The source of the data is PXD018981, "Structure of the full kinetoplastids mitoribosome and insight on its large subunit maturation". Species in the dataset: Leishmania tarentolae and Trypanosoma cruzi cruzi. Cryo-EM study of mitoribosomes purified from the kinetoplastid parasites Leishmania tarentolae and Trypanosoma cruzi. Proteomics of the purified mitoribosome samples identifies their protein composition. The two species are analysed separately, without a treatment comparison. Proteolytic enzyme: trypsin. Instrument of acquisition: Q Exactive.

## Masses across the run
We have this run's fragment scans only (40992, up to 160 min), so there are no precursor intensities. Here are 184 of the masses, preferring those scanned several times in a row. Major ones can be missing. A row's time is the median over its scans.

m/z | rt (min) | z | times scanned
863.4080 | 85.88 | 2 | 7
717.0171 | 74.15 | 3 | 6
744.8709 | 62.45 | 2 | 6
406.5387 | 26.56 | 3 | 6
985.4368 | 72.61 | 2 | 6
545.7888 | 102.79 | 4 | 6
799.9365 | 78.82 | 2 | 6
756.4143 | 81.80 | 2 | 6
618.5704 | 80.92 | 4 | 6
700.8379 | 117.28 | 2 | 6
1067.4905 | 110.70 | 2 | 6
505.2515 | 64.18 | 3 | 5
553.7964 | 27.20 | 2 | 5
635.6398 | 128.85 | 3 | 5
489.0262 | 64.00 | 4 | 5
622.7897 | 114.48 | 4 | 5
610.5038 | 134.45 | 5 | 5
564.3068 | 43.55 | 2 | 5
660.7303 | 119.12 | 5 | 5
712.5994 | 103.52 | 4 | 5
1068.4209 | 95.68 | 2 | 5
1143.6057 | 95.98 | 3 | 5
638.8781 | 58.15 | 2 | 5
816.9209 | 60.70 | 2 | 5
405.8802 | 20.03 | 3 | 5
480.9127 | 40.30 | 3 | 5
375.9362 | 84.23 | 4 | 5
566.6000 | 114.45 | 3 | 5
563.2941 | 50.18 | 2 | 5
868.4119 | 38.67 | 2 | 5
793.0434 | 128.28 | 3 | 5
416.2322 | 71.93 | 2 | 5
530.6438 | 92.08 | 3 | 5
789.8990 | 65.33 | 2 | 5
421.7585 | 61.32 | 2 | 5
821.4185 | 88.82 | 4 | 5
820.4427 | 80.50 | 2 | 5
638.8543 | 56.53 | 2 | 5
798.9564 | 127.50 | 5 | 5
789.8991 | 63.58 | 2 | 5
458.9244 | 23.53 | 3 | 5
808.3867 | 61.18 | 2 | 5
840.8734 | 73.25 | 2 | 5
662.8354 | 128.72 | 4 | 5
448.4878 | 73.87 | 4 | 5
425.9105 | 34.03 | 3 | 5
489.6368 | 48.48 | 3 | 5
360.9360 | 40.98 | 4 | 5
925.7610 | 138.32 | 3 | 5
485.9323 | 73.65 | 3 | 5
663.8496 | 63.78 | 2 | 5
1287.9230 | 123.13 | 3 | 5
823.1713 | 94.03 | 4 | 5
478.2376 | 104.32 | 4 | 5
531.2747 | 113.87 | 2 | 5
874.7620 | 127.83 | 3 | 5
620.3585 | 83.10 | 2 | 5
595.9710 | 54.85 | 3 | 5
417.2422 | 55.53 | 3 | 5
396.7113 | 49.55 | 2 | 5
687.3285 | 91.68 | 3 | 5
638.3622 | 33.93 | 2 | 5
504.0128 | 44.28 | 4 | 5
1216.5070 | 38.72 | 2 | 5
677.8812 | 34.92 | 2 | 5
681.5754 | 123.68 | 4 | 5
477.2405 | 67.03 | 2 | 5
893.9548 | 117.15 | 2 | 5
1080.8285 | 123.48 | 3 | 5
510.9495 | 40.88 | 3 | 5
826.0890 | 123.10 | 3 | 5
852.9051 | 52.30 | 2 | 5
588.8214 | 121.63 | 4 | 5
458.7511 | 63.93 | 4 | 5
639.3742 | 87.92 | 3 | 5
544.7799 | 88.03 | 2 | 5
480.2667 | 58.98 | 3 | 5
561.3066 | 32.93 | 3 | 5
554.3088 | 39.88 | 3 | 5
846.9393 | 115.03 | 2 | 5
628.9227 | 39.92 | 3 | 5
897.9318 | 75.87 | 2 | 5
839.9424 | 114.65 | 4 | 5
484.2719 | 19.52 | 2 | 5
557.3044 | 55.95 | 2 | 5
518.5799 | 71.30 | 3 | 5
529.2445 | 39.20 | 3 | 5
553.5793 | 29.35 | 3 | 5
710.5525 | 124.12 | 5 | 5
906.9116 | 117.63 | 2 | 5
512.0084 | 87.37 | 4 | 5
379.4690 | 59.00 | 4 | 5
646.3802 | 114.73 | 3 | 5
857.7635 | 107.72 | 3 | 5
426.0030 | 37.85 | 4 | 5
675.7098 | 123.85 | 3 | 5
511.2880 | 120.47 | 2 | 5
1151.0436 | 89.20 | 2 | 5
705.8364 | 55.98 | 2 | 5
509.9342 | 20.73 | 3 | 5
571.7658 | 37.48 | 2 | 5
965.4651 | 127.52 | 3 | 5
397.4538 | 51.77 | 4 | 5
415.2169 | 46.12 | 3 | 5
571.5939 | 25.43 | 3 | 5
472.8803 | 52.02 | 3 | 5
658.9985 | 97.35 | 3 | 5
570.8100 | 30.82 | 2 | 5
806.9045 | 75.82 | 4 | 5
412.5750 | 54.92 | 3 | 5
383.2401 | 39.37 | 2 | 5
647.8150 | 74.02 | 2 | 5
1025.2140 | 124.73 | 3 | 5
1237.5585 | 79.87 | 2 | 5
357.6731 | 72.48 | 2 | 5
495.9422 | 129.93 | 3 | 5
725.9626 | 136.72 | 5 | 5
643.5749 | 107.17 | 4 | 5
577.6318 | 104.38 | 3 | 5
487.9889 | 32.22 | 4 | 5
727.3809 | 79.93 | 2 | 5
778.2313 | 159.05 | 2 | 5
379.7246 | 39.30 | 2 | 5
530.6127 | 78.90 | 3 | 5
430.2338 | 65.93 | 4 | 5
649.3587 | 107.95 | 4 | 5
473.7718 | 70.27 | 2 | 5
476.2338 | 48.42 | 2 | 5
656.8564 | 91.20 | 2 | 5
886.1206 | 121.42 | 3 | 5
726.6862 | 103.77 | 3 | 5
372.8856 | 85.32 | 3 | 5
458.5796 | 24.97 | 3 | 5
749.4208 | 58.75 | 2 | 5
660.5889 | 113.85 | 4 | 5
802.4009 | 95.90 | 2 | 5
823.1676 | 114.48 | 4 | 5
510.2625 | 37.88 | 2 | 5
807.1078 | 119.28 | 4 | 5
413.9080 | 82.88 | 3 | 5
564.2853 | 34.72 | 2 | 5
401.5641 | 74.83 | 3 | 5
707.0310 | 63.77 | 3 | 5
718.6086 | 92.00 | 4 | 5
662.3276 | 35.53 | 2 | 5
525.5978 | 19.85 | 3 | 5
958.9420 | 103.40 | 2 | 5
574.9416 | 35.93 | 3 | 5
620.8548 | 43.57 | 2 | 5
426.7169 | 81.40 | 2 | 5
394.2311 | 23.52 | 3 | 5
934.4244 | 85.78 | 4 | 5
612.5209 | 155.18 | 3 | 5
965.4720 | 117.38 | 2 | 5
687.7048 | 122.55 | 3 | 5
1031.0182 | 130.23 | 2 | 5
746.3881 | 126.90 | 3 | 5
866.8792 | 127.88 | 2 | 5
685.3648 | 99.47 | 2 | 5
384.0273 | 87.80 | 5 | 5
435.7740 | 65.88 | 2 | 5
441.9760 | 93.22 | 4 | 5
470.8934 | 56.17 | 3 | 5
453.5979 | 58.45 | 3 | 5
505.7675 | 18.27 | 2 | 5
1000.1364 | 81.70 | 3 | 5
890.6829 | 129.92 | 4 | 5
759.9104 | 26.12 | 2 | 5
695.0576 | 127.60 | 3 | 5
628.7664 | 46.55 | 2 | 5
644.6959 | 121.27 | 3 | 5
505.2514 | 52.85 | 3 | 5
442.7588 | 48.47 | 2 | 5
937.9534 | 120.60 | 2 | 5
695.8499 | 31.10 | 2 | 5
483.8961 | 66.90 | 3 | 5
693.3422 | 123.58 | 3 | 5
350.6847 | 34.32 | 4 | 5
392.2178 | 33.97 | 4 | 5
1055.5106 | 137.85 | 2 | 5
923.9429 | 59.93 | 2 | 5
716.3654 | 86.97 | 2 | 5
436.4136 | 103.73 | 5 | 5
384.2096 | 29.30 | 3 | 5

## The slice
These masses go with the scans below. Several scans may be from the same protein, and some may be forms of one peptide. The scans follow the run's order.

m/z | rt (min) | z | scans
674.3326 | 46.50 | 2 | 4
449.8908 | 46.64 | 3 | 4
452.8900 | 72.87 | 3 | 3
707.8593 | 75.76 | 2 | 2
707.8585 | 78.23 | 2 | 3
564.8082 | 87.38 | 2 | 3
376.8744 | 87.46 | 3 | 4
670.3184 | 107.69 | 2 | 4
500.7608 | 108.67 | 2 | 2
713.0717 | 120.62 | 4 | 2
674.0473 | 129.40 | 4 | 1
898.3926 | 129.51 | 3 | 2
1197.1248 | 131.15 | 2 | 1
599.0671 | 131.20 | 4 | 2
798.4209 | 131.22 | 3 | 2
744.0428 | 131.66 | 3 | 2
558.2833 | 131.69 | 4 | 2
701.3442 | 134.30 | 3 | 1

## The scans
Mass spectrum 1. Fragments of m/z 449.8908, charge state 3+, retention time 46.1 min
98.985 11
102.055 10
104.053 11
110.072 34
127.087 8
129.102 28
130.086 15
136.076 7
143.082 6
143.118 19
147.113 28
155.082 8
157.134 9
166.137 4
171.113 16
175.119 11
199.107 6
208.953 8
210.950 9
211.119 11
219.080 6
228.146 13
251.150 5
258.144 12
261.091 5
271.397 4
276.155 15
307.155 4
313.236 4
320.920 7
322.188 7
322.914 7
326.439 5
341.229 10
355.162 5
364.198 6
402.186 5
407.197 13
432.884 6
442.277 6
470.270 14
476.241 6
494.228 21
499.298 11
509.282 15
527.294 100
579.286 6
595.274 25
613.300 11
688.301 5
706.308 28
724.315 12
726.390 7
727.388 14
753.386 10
Annotation: {"147.11": "y(1)", "276.16": "y(2)", "407.20": "y(3)", "494.23": "y(4)", "595.27": "y(5)", "724.32": "y(6)", "228.15": "b(2)", "341.23": "b(3)", "470.27": "b(4)", "527.29": "b(5)", "753.39": "b(7)", "129.10": "y(1)-H2O", "130.09": "y(1)-NH3", "258.14": "y(2)-H2O", "706.31": "y(6)-H2O", "402.19": "y(7)-H2O(2+)", "211.12": "b(2)-NH3", "509.28": "b(5)-H2O", "313.24": "a(3)", "442.28": "a(4)", "499.30": "a(5)", "127.09": "int GP-CO", "155.08": "int GP", "219.08": "int SM", "261.09": "int ME", "102.06": "immonium E", "104.05": "immonium M"}
Interpretation: ARLEGPETSMEK
Est. probability: 0.99
Protein: Uncharacterized protein (LtaPh_1513400, A0A640KIL4)

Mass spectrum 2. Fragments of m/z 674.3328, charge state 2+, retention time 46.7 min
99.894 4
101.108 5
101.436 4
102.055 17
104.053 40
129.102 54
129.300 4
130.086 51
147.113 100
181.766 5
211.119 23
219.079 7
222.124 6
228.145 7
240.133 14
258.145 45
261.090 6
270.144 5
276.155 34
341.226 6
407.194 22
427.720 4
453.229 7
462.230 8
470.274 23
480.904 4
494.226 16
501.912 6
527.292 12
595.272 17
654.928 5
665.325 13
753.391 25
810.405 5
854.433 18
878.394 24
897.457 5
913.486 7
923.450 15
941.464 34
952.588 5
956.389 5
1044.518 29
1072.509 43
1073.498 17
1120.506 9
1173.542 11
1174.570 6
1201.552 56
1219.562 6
Same neutral mass as scan 1, in a different charge state. The peaks in common include scan 1's b(4), b(5), b(7), y(1), y(2), y(3), y(4) and y(5).
Annotation: {"147.11": "y(1)", "276.16": "y(2)", "407.19": "y(3)", "494.23": "y(4)", "595.27": "y(5)", "878.39": "y(8)", "1120.51": "y(10)", "228.15": "b(2)", "341.23": "b(3)", "470.27": "b(4)", "527.29": "b(5)", "753.39": "b(7)", "854.43": "b(8)", "427.72": "b(8)(2+)", "941.46": "b(9)", "1072.51": "b(10)", "1201.55": "b(11)", "129.10": "y(1)-H2O", "130.09": "y(1)-NH3", "258.15": "y(2)-H2O", "211.12": "b(2)-NH3", "923.45": "b(9)-H2O", "462.23": "b(9)-H2O(2+)", "1044.52": "a(10)", "665.33": "p-H2O(2+)", "219.08": "int SM", "261.09": "int ME", "101.11": "immonium K", "102.06": "immonium E", "104.05": "immonium M"}
Interpretation: ARLEGPETSMEK
Est. probability: 0.99
Protein: Uncharacterized protein (LtaPh_1513400, A0A640KIL4)

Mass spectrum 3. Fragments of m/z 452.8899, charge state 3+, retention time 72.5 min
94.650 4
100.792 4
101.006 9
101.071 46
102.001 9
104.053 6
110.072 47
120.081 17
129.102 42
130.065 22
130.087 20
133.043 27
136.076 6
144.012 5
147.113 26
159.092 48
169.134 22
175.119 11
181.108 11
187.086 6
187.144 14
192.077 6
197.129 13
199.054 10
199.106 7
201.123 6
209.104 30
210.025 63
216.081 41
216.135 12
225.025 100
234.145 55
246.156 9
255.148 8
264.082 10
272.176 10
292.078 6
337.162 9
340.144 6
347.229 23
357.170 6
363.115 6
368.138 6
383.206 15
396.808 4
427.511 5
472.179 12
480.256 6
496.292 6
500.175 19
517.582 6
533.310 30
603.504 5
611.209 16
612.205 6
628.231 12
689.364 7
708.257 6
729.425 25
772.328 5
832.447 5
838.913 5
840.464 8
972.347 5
Annotation: {"147.11": "y(1)", "234.15": "y(2)", "347.23": "y(3)", "533.31": "y(4)", "729.43": "y(6)", "292.08": "b(2)", "363.12": "b(3)", "500.18": "b(4)", "628.23": "b(5)", "129.10": "y(1)-H2O", "130.09": "y(1)-NH3", "216.14": "y(2)-H2O", "840.46": "y(7)-NH3", "611.21": "b(5)-NH3", "708.26": "b(6)-NH3", "133.04": "a(1)", "264.08": "a(2)", "472.18": "a(4)", "337.16": "int AHQ", "340.14": "int MAH", "383.21": "int PVW", "496.29": "int PVWL", "101.07": "immonium Q", "104.05": "immonium M", "110.07": "immonium H", "159.09": "immonium W"}
Interpretation: C(cam)MAHQPVWLSK
Est. probability: 0.99
Protein: Uncharacterized protein (LtaPh_1513400, A0A640KIL4)

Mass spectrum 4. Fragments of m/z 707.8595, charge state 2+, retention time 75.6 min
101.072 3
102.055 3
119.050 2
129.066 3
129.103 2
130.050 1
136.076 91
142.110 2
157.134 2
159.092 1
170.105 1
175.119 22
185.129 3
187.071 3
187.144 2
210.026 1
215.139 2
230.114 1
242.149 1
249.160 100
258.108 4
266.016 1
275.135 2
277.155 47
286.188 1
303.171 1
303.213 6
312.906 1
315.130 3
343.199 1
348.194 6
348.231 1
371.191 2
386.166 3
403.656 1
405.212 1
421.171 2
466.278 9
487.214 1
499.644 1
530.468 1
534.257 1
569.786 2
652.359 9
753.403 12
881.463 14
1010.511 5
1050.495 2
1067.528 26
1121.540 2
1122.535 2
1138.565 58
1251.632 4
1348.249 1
Annotation: {"175.12": "y(1)", "303.21": "y(2)", "466.28": "y(3)", "652.36": "y(4)", "753.40": "y(5)", "881.46": "y(6)", "1010.51": "y(7)", "1067.53": "y(8)", "1138.57": "y(9)", "569.79": "y(9)(2+)", "277.16": "b(2)", "348.19": "b(3)", "405.21": "b(4)", "534.26": "b(5)", "286.19": "y(2)-NH3", "1050.50": "y(8)-NH3", "1121.54": "y(9)-NH3", "249.16": "a(2)", "129.07": "int AG", "157.13": "int LA-CO", "185.13": "int LA", "187.07": "int GE", "230.11": "int QT", "242.15": "int LAG", "258.11": "int EQ", "315.13": "int GEQ", "371.19": "int LAGE", "386.17": "int AGEQ", "101.07": "immonium Q", "102.06": "immonium E", "136.08": "immonium Y", "159.09": "immonium W", "1122.54": "y(9)-NH3 isotope"}
Interpretation: YLAGEQTWYKR
Est. probability: 0.99
Protein: Uncharacterized protein (LtaPh_1513400, A0A640KIL4)

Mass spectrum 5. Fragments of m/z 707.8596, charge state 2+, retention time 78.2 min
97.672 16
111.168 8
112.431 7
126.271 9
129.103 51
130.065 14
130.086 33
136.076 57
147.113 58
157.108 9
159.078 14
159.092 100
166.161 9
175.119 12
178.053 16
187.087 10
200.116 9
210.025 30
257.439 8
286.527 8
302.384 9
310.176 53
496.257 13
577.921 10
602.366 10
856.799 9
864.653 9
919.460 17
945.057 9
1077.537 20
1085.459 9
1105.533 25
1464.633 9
Annotation: {"147.11": "y(1)", "310.18": "y(2)", "496.26": "y(3)", "919.46": "b(8)", "1105.53": "b(9)", "129.10": "y(1)-H2O", "130.09": "y(1)-NH3", "1077.54": "y(9)-H2O", "136.08": "immonium Y", "159.09": "immonium W"}
Interpretation: RYLAGEQTWYK
Est. probability: 0.90
Protein: Uncharacterized protein (LtaPh_1513400, A0A640KIL4)

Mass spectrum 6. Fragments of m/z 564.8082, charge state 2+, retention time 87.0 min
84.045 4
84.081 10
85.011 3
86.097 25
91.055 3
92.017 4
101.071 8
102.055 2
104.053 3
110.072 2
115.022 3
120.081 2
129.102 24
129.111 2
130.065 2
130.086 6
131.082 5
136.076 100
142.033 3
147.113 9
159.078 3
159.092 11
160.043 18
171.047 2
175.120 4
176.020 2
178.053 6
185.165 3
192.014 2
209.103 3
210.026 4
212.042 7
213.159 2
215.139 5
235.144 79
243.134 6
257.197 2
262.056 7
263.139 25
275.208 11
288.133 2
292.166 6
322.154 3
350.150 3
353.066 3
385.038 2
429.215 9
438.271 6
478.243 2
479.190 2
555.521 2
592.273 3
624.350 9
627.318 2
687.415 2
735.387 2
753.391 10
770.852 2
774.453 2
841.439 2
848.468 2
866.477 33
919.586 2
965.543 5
Annotation: {"147.11": "y(1)", "275.21": "y(2)", "438.27": "y(3)", "624.35": "y(4)", "753.39": "y(5)", "866.48": "y(6)", "965.54": "y(7)", "263.14": "b(2)", "129.10": "y(1)-H2O", "130.09": "y(1)-NH3", "257.20": "y(2)-H2O", "735.39": "y(5)-H2O", "848.47": "y(6)-H2O", "235.14": "a(2)", "185.17": "int VL-CO", "213.16": "int VL", "215.14": "int LE-CO", "243.13": "int LE", "292.17": "int YK", "322.15": "int WY-CO", "350.15": "int WY", "429.22": "int LEW", "478.24": "int WYK", "479.19": "int EWY", "592.27": "int LEWY", "84.05": "immonium E-H2O", "84.08": "immonium K-NH3", "86.10": "immonium L/I", "102.06": "immonium E", "136.08": "immonium Y", "159.09": "immonium W"}
Interpretation: YVLEWYKK
Est. probability: 0.99
Protein: Uncharacterized protein (LtaPh_1513400, A0A640KIL4)

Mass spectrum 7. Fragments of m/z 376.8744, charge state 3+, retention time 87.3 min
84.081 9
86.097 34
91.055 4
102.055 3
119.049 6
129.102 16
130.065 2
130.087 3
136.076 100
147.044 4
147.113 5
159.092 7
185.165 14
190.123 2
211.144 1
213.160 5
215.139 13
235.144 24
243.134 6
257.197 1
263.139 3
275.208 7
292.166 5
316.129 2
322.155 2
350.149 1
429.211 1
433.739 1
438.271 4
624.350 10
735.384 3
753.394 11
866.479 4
Same neutral mass as scan 6, at another charge and at about the same time. The peaks in common include scan 6's b(2), y(1), y(2), y(3), y(4), y(5) and y(6).
Annotation: {"147.11": "y(1)", "275.21": "y(2)", "438.27": "y(3)", "624.35": "y(4)", "753.39": "y(5)", "866.48": "y(6)", "433.74": "y(6)(2+)", "263.14": "b(2)", "129.10": "y(1)-H2O", "130.09": "y(1)-NH3", "257.20": "y(2)-H2O", "735.38": "y(5)-H2O", "235.14": "a(2)", "185.17": "int VL-CO", "213.16": "int VL", "215.14": "int LE-CO", "243.13": "int LE", "292.17": "int YK", "316.13": "int EW", "322.16": "int WY-CO", "350.15": "int WY", "429.21": "int LEW", "84.08": "immonium K-NH3", "86.10": "immonium L/I", "102.06": "immonium E", "136.08": "immonium Y", "159.09": "immonium W"}
Interpretation: YVLEWYKK
Est. probability: 0.99
Protein: Uncharacterized protein (LtaPh_1513400, A0A640KIL4)

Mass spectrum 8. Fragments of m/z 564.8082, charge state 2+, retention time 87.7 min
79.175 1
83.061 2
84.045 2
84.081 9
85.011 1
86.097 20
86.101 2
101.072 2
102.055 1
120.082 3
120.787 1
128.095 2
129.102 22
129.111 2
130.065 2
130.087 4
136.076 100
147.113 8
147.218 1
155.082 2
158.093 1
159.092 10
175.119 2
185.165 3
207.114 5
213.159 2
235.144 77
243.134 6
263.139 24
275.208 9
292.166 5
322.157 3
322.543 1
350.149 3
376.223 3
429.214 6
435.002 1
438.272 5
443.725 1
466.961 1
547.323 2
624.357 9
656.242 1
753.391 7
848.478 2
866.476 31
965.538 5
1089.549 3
The same precursor as scan 6. Recurring here: that scan's b(2), y(1), y(2), y(3), y(4), y(5), y(6) and y(7).
Annotation: {"147.11": "y(1)", "275.21": "y(2)", "438.27": "y(3)", "624.36": "y(4)", "753.39": "y(5)", "866.48": "y(6)", "965.54": "y(7)", "263.14": "b(2)", "376.22": "b(3)", "129.10": "y(1)-H2O", "130.09": "y(1)-NH3", "235.14": "a(2)", "185.17": "int VL-CO", "213.16": "int VL", "243.13": "int LE", "292.17": "int YK", "322.16": "int WY-CO", "350.15": "int WY", "429.21": "int LEW", "84.05": "immonium E-H2O", "84.08": "immonium K-NH3", "86.10": "immonium L/I", "102.06": "immonium E", "136.08": "immonium Y", "159.09": "immonium W"}
Interpretation: YVLEWYKK
Est. probability: 0.99
Protein: Uncharacterized protein (LtaPh_1513400, A0A640KIL4)

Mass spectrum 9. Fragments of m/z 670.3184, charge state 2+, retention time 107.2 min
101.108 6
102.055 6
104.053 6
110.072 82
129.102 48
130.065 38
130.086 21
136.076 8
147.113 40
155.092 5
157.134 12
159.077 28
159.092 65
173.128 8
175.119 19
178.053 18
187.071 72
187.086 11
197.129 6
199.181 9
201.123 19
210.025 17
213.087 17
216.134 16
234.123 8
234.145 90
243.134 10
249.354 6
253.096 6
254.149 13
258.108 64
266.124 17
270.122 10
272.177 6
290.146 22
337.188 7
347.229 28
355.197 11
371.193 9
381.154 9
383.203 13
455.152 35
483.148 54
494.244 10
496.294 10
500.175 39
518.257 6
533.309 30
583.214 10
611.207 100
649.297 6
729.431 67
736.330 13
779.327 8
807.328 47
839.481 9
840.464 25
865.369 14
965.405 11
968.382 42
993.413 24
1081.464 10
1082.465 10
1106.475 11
Compared with scan 3, the neutral mass is about 17.03 Da lighter. Recurring here: scan 3's b(4), y(1), y(2), y(3), y(4) and y(6). Shifted by that mass: scan 3's b(5) to 611.21.
Annotation: {"147.11": "y(1)", "234.15": "y(2)", "347.23": "y(3)", "533.31": "y(4)", "729.43": "y(6)", "840.46": "y(7)", "500.18": "b(4)", "611.21": "b(5)", "807.33": "b(7)", "993.41": "b(8)", "129.10": "y(1)-H2O", "130.09": "y(1)-NH3", "216.13": "y(2)-H2O", "583.21": "a(5)", "173.13": "int LS-CO", "197.13": "int PV", "201.12": "int LS", "496.29": "int PVWL", "101.11": "immonium K", "104.05": "immonium M", "110.07": "immonium H", "159.09": "immonium W"}
Interpretation: C(cam)MAHQ(-nh3)PVWLSK
Est. probability: 0.70
Protein: Uncharacterized protein (LtaPh_1513400, A0A640KIL4), if the peptide is right

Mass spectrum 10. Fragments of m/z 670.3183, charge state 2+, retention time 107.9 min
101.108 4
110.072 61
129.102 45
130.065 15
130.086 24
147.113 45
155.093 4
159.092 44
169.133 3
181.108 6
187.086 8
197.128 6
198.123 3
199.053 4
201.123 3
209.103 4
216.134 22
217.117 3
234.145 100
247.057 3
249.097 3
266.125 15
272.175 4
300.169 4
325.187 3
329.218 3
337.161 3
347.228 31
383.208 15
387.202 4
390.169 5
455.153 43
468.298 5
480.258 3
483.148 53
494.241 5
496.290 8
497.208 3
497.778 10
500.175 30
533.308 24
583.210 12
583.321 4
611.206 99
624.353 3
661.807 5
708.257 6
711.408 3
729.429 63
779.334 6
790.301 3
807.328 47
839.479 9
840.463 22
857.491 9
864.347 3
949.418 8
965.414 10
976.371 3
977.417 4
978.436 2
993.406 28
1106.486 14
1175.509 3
Relative to scan 3, the neutral mass is about 17.03 Da lighter. Recurring here: that scan's y(1), y(2), y(3), y(4) and y(6). Moved by the same mass: that scan's b(4) to 483.15, b(5) to 611.21.
Annotation: {"147.11": "y(1)", "234.15": "y(2)", "347.23": "y(3)", "533.31": "y(4)", "729.43": "y(6)", "857.49": "y(7)", "497.78": "y(8)(2+)", "483.15": "b(4)", "611.21": "b(5)", "708.26": "b(6)", "807.33": "b(7)", "993.41": "b(8)", "497.21": "b(8)(2+)", "1106.49": "b(9)", "129.10": "y(1)-H2O", "130.09": "y(1)-NH3", "216.13": "y(2)-H2O", "217.12": "y(2)-NH3", "329.22": "y(3)-H2O", "839.48": "y(7)-H2O", "840.46": "y(7)-NH3", "790.30": "b(7)-NH3", "976.37": "b(8)-NH3", "1175.51": "b(10)-H2O", "247.06": "a(2)", "455.15": "a(4)", "583.21": "a(5)", "779.33": "a(7)", "965.41": "a(8)", "661.81": "p-NH3(2+)", "169.13": "int PV-CO", "181.11": "int AH-CO", "197.13": "int PV", "201.12": "int LS", "209.10": "int AH", "266.13": "int HQ", "272.18": "int WL-CO", "300.17": "int WL", "325.19": "int QPV", "337.16": "int AHQ", "383.21": "int PVW", "387.20": "int WLS", "496.29": "int PVWL", "583.32": "int PVWLS", "101.11": "immonium K", "110.07": "immonium H", "159.09": "immonium W"}
Interpretation: C(pyrocam)MAHQPVWLSK
Est. probability: 0.70
Protein: Uncharacterized protein (LtaPh_1513400, A0A640KIL4), if the peptide is right

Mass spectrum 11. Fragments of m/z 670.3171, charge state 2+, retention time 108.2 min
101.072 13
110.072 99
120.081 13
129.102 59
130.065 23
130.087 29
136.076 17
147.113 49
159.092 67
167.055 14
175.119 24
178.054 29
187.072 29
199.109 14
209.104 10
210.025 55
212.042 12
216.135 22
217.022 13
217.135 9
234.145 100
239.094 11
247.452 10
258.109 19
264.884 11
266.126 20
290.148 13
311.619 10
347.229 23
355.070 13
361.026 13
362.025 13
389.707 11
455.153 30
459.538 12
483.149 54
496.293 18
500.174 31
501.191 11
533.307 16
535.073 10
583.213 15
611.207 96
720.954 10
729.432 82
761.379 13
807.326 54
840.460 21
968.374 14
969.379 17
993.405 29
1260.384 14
Against scan 3, the neutral mass is about 17.03 Da lighter. Shared peaks include that scan's b(4), y(1), y(2), y(3), y(4) and y(6). Shifted by that mass: scan 3's b(5) to 611.21.
Annotation: {"147.11": "y(1)", "234.15": "y(2)", "347.23": "y(3)", "533.31": "y(4)", "729.43": "y(6)", "840.46": "y(7)", "500.17": "b(4)", "611.21": "b(5)", "807.33": "b(7)", "993.41": "b(8)", "129.10": "y(1)-H2O", "130.09": "y(1)-NH3", "216.14": "y(2)-H2O", "583.21": "a(5)", "209.10": "int AH", "496.29": "int PVWL", "110.07": "immonium H", "159.09": "immonium W"}
Interpretation: C(cam)MAHQ(-nh3)PVWLSK
Est. probability: 0.75
Protein: Uncharacterized protein (LtaPh_1513400, A0A640KIL4), if the peptide is right

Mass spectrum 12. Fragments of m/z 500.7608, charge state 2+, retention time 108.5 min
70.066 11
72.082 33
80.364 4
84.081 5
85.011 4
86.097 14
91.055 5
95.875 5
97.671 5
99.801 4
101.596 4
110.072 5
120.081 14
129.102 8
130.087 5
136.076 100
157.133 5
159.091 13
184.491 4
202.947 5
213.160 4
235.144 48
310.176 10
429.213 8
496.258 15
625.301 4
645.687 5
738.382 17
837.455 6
Against scan 7, this peptide measures about 128.09 Da lighter. Shifted by that mass: that scan's y(3) to 310.18 (y(2) here), y(4) to 496.26 (y(3) here), y(5) to 625.30 (y(4) here), y(6) to 738.38 (y(5) here).
Annotation: {"310.18": "y(2)", "496.26": "y(3)", "625.30": "y(4)", "738.38": "y(5)", "837.46": "y(6)", "129.10": "y(1)-H2O", "130.09": "y(1)-NH3", "235.14": "a(2)", "213.16": "int VL", "429.21": "int LEW", "72.08": "immonium V", "84.08": "immonium K-NH3", "86.10": "immonium L/I", "136.08": "immonium Y", "159.09": "immonium W"}
Interpretation: YVLEWYK
Est. probability: 0.99
Protein: Uncharacterized protein (LtaPh_1513400, A0A640KIL4)

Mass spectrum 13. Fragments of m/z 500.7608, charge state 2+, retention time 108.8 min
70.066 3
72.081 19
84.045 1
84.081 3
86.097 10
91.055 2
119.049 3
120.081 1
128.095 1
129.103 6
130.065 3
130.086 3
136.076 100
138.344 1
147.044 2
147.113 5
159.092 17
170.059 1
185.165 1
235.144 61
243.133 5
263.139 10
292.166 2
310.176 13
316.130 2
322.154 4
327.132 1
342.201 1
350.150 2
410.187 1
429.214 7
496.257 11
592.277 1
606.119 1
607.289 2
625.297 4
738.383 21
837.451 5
Same precursor as scan 12 and at about the same time. The peaks in common include that scan's y(2), y(3), y(4), y(5) and y(6).
Annotation: {"147.11": "y(1)", "310.18": "y(2)", "496.26": "y(3)", "625.30": "y(4)", "738.38": "y(5)", "837.45": "y(6)", "263.14": "b(2)", "129.10": "y(1)-H2O", "130.09": "y(1)-NH3", "292.17": "y(2)-H2O", "607.29": "y(4)-H2O", "235.14": "a(2)", "243.13": "int LE", "316.13": "int EW", "322.15": "int WY-CO", "342.20": "int VLE", "350.15": "int WY", "429.21": "int LEW", "592.28": "int LEWY", "72.08": "immonium V", "84.05": "immonium E-H2O", "84.08": "immonium K-NH3", "86.10": "immonium L/I", "136.08": "immonium Y", "159.09": "immonium W"}
Interpretation: YVLEWYK
Est. probability: 0.99
Protein: Uncharacterized protein (LtaPh_1513400, A0A640KIL4)

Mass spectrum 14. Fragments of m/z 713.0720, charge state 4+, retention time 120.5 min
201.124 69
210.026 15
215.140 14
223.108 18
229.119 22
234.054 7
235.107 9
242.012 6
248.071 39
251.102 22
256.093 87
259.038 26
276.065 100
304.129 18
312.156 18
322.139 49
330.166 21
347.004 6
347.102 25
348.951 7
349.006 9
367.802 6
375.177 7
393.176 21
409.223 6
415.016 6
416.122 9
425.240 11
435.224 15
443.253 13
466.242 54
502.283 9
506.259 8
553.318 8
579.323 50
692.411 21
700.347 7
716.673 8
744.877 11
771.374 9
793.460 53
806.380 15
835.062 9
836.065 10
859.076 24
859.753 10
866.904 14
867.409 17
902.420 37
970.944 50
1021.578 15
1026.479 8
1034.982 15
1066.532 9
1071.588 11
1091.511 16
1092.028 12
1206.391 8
Annotation: {"375.18": "y(6)(2+)", "866.90": "y(14)(2+)", "902.42": "y(15)(2+)", "970.94": "y(16)(2+)", "1034.98": "y(17)(2+)", "1091.51": "y(18)(2+)", "835.06": "y(21)(3+)", "276.07": "b(2)", "347.10": "b(3)", "416.12": "b(4)-H2O", "248.07": "a(2)", "304.13": "int ASY-H2O", "322.14": "int ASY", "393.18": "int ASYA", "435.22": "int SYAL", "867.41": "y(14)(2+) isotope"}
Interpretation: DC(cam)ASYALQHADELGFWHVSGNC(cam)RR
Est. probability: 0.90
Protein: Uncharacterized protein (LtaPh_1513400, A0A640KIL4)

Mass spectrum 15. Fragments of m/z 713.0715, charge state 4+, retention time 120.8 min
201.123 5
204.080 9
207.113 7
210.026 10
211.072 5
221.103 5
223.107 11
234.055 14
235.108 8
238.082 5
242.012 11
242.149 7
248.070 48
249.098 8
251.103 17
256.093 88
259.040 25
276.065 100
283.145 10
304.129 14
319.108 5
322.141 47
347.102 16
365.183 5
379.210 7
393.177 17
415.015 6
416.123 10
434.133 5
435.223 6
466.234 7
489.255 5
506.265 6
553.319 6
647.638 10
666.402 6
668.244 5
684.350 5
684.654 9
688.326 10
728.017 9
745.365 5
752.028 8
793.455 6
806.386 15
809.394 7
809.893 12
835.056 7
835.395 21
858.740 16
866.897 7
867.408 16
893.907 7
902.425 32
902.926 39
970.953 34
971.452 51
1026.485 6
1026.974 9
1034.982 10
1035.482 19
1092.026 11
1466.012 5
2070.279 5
Same precursor as scan 14 and at about the same time. Shared peaks include that scan's b(2), b(3), y(14)(2+), y(15)(2+), y(16)(2+), y(17)(2+) and y(21)(3+).
Annotation: {"688.33": "y(11)(2+)", "809.39": "y(13)(2+)", "866.90": "y(14)(2+)", "902.43": "y(15)(2+)", "970.95": "y(16)(2+)", "647.64": "y(16)(3+)", "1034.98": "y(17)(2+)", "728.02": "y(18)(3+)", "835.06": "y(21)(3+)", "858.74": "y(22)(3+)", "276.07": "b(2)", "347.10": "b(3)", "434.13": "b(4)", "668.24": "b(6)", "893.91": "y(15)-NH3(2+)", "416.12": "b(4)-H2O", "248.07": "a(2)", "319.11": "a(3)", "304.13": "int ASY-H2O", "322.14": "int ASY", "379.21": "int LQH", "393.18": "int ASYA", "435.22": "int SYAL", "809.89": "y(13)(2+) isotope", "902.93": "y(15)(2+) isotope", "971.45": "y(16)(2+) isotope", "1035.48": "y(17)(2+) isotope"}
Interpretation: DC(cam)ASYALQHADELGFWHVSGNC(cam)RR
Est. probability: 0.90
Protein: Uncharacterized protein (LtaPh_1513400, A0A640KIL4)

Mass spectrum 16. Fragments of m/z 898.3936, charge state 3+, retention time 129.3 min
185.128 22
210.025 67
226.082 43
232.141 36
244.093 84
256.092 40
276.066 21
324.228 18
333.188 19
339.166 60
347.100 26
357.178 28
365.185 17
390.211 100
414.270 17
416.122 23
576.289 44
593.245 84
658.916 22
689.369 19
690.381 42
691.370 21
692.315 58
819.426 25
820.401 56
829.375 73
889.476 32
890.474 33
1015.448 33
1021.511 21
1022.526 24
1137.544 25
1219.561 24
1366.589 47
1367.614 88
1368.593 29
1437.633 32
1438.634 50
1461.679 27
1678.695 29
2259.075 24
Annotation: {"593.25": "y(5)", "692.32": "y(6)", "829.38": "y(7)", "1015.45": "y(8)", "1219.56": "y(10)", "1461.68": "y(12)", "276.07": "b(2)", "347.10": "b(3)", "1678.70": "b(15)", "416.12": "b(4)-H2O"}
Interpretation: DC(cam)ASYALQHADELGFWHVSGNC(cam)R
Est. probability: 0.90
Protein: Uncharacterized protein (LtaPh_1513400, A0A640KIL4)

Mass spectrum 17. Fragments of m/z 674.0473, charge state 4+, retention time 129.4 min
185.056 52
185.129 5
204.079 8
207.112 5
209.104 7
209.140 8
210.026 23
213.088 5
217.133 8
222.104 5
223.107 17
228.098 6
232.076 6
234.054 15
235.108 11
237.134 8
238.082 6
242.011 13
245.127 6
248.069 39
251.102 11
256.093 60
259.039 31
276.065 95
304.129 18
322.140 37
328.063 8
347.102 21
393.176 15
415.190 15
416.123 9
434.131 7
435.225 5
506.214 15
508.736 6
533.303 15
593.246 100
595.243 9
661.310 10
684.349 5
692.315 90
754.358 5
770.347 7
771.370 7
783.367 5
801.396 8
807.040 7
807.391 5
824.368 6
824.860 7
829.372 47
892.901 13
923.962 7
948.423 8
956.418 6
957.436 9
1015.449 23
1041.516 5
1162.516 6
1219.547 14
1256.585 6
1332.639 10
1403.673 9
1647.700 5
The same neutral mass as scan 16, in a different charge state and at about the same time. The peaks in common include that scan's b(2), b(3), y(5), y(6), y(7), y(8) and y(10).
Annotation: {"506.21": "y(4)", "593.25": "y(5)", "692.32": "y(6)", "829.37": "y(7)", "415.19": "y(7)(2+)", "1015.45": "y(8)", "1162.52": "y(9)", "1219.55": "y(10)", "1332.64": "y(11)", "824.37": "y(14)(2+)", "892.90": "y(15)(2+)", "276.07": "b(2)", "347.10": "b(3)", "434.13": "b(4)", "948.42": "y(16)-NH3(2+)", "416.12": "b(4)-H2O", "248.07": "a(2)", "185.13": "int AL", "204.08": "int C(cam)A-CO", "207.11": "int YA-CO", "209.10": "int HA", "209.14": "int HV-CO", "223.11": "int SY-CO", "232.08": "int C(cam)A", "235.11": "int YA", "237.13": "int HV", "251.10": "int SY", "304.13": "int ASY-H2O", "322.14": "int ASY", "393.18": "int ASYA", "435.23": "int SYAL"}
Interpretation: DC(cam)ASYALQHADELGFWHVSGNC(cam)R
Est. probability: 0.99
Protein: Uncharacterized protein (LtaPh_1513400, A0A640KIL4)

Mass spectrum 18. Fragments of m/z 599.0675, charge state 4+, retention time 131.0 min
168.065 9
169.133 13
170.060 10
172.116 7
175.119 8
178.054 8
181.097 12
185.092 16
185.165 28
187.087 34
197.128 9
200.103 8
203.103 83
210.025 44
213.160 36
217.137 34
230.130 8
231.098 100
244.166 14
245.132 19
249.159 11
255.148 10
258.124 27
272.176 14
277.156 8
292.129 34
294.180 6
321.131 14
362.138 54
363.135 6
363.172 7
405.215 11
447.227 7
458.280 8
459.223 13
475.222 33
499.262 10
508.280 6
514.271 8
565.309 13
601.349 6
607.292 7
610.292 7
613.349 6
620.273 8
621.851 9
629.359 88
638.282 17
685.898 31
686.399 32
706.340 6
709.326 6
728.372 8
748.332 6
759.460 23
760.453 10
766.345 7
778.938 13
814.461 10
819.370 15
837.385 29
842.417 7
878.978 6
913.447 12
Annotation: {"244.17": "y(2)", "458.28": "y(7)(2+)", "629.36": "y(11)(2+)", "685.90": "y(12)(2+)", "778.94": "y(13)(2+)", "814.46": "y(14)(2+)", "231.10": "b(2)", "362.14": "b(3)", "475.22": "b(4)", "638.28": "b(5)", "766.35": "b(6)", "837.39": "b(7)", "620.27": "b(5)-H2O", "748.33": "b(6)-H2O", "819.37": "b(7)-H2O", "203.10": "a(2)", "447.23": "a(4)", "610.29": "a(5)", "200.10": "int QA", "217.14": "int ML-CO", "230.13": "int AW-CO", "245.13": "int ML", "249.16": "int LY-CO", "258.12": "int AW", "277.16": "int LY", "292.13": "int YQ", "405.22": "int LYQ", "613.35": "int PYVRP", "686.40": "y(12)(2+) isotope"}
Interpretation: TEMLYQAWLGGLDRPYVRPK
Est. probability: 0.99
Protein: Uncharacterized protein (LtaPh_1513400, A0A640KIL4)

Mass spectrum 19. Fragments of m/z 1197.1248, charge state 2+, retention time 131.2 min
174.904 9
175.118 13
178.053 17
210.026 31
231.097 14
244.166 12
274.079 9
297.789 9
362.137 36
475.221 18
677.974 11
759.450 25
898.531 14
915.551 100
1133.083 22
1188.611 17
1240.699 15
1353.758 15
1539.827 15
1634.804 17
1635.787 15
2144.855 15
Same neutral mass as scan 18, at another charge and at about the same time. The peaks in common include that scan's b(2), b(3), b(4) and y(2).
Annotation: {"244.17": "y(2)", "759.45": "y(6)", "915.55": "y(7)", "231.10": "b(2)", "362.14": "b(3)", "475.22": "b(4)", "1634.80": "b(14)", "898.53": "y(7)-NH3", "1353.76": "y(12)-NH3", "1539.83": "y(13)-NH3", "1188.61": "p-NH3(2+)"}
Interpretation: TEMLYQAWLGGLDRPYVRPK
Est. probability: 0.90
Protein: Uncharacterized protein (LtaPh_1513400, A0A640KIL4)

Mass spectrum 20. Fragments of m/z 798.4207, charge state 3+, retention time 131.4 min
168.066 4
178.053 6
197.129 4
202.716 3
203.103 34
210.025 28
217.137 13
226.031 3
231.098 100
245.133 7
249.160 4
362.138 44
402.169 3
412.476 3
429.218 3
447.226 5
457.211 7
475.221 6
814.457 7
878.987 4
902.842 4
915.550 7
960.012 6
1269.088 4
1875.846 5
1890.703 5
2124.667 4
Same neutral mass as scan 18, at another charge and at about the same time. Recurring here: that scan's b(2), b(3), b(4) and y(14)(2+).
Annotation: {"915.55": "y(7)", "814.46": "y(14)(2+)", "960.01": "y(16)(2+)", "231.10": "b(2)", "362.14": "b(3)", "475.22": "b(4)", "457.21": "b(4)-H2O", "203.10": "a(2)", "447.23": "a(4)", "217.14": "int ML-CO", "245.13": "int ML"}
Interpretation: TEMLYQAWLGGLDRPYVRPK
Est. probability: 0.90
Protein: Uncharacterized protein (LtaPh_1513400, A0A640KIL4)

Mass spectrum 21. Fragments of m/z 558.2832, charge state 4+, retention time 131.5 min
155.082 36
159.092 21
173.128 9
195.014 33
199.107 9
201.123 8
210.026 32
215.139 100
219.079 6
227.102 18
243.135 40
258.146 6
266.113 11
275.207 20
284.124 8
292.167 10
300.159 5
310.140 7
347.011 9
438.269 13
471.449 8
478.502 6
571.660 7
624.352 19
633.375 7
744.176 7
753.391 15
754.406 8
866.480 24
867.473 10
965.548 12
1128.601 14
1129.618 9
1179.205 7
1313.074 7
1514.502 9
Against scan 6, this peptide measures about 1101.50 Da heavier. The peaks in common include that scan's y(2), y(3), y(4), y(5), y(6) and y(7).
Annotation: {"275.21": "y(2)", "438.27": "y(3)", "624.35": "y(4)", "753.39": "y(5)", "866.48": "y(6)", "965.55": "y(7)", "1128.60": "y(8)", "243.14": "b(2)", "300.16": "b(3)", "215.14": "a(2)", "155.08": "int GP", "199.11": "int PE-CO", "219.08": "int SM", "227.10": "int PE", "258.15": "int EK", "266.11": "int EGP-H2O", "284.12": "int EGP", "292.17": "int KY", "159.09": "immonium W"}
Interpretation: LEGPETSMEKYVLEWYKK
Est. probability: 0.99
Protein: Uncharacterized protein (LtaPh_1513400, A0A640KIL4)

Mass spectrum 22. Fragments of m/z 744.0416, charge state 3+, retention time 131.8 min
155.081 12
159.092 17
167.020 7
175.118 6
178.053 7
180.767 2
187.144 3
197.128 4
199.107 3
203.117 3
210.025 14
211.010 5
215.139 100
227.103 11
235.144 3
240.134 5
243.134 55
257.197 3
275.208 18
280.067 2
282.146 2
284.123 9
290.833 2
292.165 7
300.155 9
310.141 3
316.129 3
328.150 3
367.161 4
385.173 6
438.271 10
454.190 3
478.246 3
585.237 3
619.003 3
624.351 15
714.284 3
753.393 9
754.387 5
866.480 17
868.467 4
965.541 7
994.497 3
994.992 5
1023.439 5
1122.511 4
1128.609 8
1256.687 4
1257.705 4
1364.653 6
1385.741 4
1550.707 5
Same neutral mass as scan 21, in a different charge state and at about the same time. Shared peaks include scan 21's b(3), y(2), y(3), y(4), y(5), y(6), y(7) and y(8).
Annotation: {"275.21": "y(2)", "438.27": "y(3)", "624.35": "y(4)", "753.39": "y(5)", "866.48": "y(6)", "965.54": "y(7)", "1128.61": "y(8)", "1385.74": "y(10)", "994.50": "y(16)(2+)", "243.13": "b(2)", "300.16": "b(3)", "1364.65": "b(12)", "257.20": "y(2)-H2O", "282.15": "b(3)-H2O", "215.14": "a(2)", "155.08": "int GP", "199.11": "int PE-CO", "227.10": "int PE", "284.12": "int EGP", "292.17": "int KY", "310.14": "int PET-H2O", "316.13": "int EW", "328.15": "int PET", "385.17": "int GPET", "478.25": "int WYK", "159.09": "immonium W", "994.99": "y(16)(2+) isotope"}
Interpretation: LEGPETSMEKYVLEWYKK
Est. probability: 0.99
Protein: Uncharacterized protein (LtaPh_1513400, A0A640KIL4)

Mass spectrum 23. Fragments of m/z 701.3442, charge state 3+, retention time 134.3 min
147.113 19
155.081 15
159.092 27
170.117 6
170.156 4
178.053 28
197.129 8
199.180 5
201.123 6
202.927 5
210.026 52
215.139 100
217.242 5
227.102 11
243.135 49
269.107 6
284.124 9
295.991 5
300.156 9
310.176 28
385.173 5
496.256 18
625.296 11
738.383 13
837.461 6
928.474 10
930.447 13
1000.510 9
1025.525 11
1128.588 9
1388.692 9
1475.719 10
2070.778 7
Relative to scan 22, the neutral mass is about 128.09 Da lighter. Recurring here: scan 22's b(2) and b(3). Moved by the same mass: scan 22's y(2) to 147.11 (y(1) here), y(3) to 310.18 (y(2) here), y(4) to 496.26 (y(3) here), y(5) to 625.30 (y(4) here), y(6) to 738.38 (y(5) here).
Annotation: {"147.11": "y(1)", "310.18": "y(2)", "496.26": "y(3)", "625.30": "y(4)", "738.38": "y(5)", "837.46": "y(6)", "1000.51": "y(7)", "1388.69": "y(10)", "1475.72": "y(11)", "930.45": "y(15)(2+)", "243.14": "b(2)", "300.16": "b(3)", "215.14": "a(2)", "155.08": "int GP", "227.10": "int PE", "284.12": "int EGP", "385.17": "int GPET", "159.09": "immonium W"}
Interpretation: LEGPETSMEKYVLEWYK
Est. probability: 0.99
Protein: Uncharacterized protein (LtaPh_1513400, A0A640KIL4)

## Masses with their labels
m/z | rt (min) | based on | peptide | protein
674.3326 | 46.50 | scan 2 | ARLEGPETSMEK | Uncharacterized protein (A0A640KIL4)
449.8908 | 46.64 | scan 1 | ARLEGPETSMEK | Uncharacterized protein (A0A640KIL4)
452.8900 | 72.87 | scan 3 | C(cam)MAHQPVWLSK | Uncharacterized protein (A0A640KIL4)
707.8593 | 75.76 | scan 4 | YLAGEQTWYKR | Uncharacterized protein (A0A640KIL4)
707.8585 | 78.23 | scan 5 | RYLAGEQTWYK | Uncharacterized protein (A0A640KIL4)
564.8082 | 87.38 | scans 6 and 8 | YVLEWYKK | Uncharacterized protein (A0A640KIL4)
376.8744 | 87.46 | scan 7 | YVLEWYKK | Uncharacterized protein (A0A640KIL4)
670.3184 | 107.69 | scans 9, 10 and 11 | C(cam)MAHQ(-nh3)PVWLSK (uncertain) | Uncharacterized protein (A0A640KIL4), if the peptide is right
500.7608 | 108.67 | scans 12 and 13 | YVLEWYK | Uncharacterized protein (A0A640KIL4)
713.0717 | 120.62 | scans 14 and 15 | DC(cam)ASYALQHADELGFWHVSGNC(cam)RR | Uncharacterized protein (A0A640KIL4)
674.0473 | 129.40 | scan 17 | DC(cam)ASYALQHADELGFWHVSGNC(cam)R | Uncharacterized protein (A0A640KIL4)
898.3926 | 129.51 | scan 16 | DC(cam)ASYALQHADELGFWHVSGNC(cam)R | Uncharacterized protein (A0A640KIL4)
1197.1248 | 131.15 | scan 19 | TEMLYQAWLGGLDRPYVRPK | Uncharacterized protein (A0A640KIL4)
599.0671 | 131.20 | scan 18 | TEMLYQAWLGGLDRPYVRPK | Uncharacterized protein (A0A640KIL4)
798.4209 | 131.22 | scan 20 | TEMLYQAWLGGLDRPYVRPK | Uncharacterized protein (A0A640KIL4)
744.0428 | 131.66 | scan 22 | LEGPETSMEKYVLEWYKK | Uncharacterized protein (A0A640KIL4)
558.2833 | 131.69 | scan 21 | LEGPETSMEKYVLEWYKK | Uncharacterized protein (A0A640KIL4)
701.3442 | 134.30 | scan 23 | LEGPETSMEKYVLEWYK | Uncharacterized protein (A0A640KIL4)

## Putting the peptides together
- Scans 1, 2, 3, 4, 5, 6, 7, 8, 12, 13, 14, 15, 16, 17, 18, 19, 20, 21, 22 and 23: 11 peptides of Uncharacterized protein (LtaPh_1513400, A0A640KIL4). These scans cover residues 43-73, 81-100 and 165-199 of its 295 residues. Scans 9, 10 and 11 may belong here too.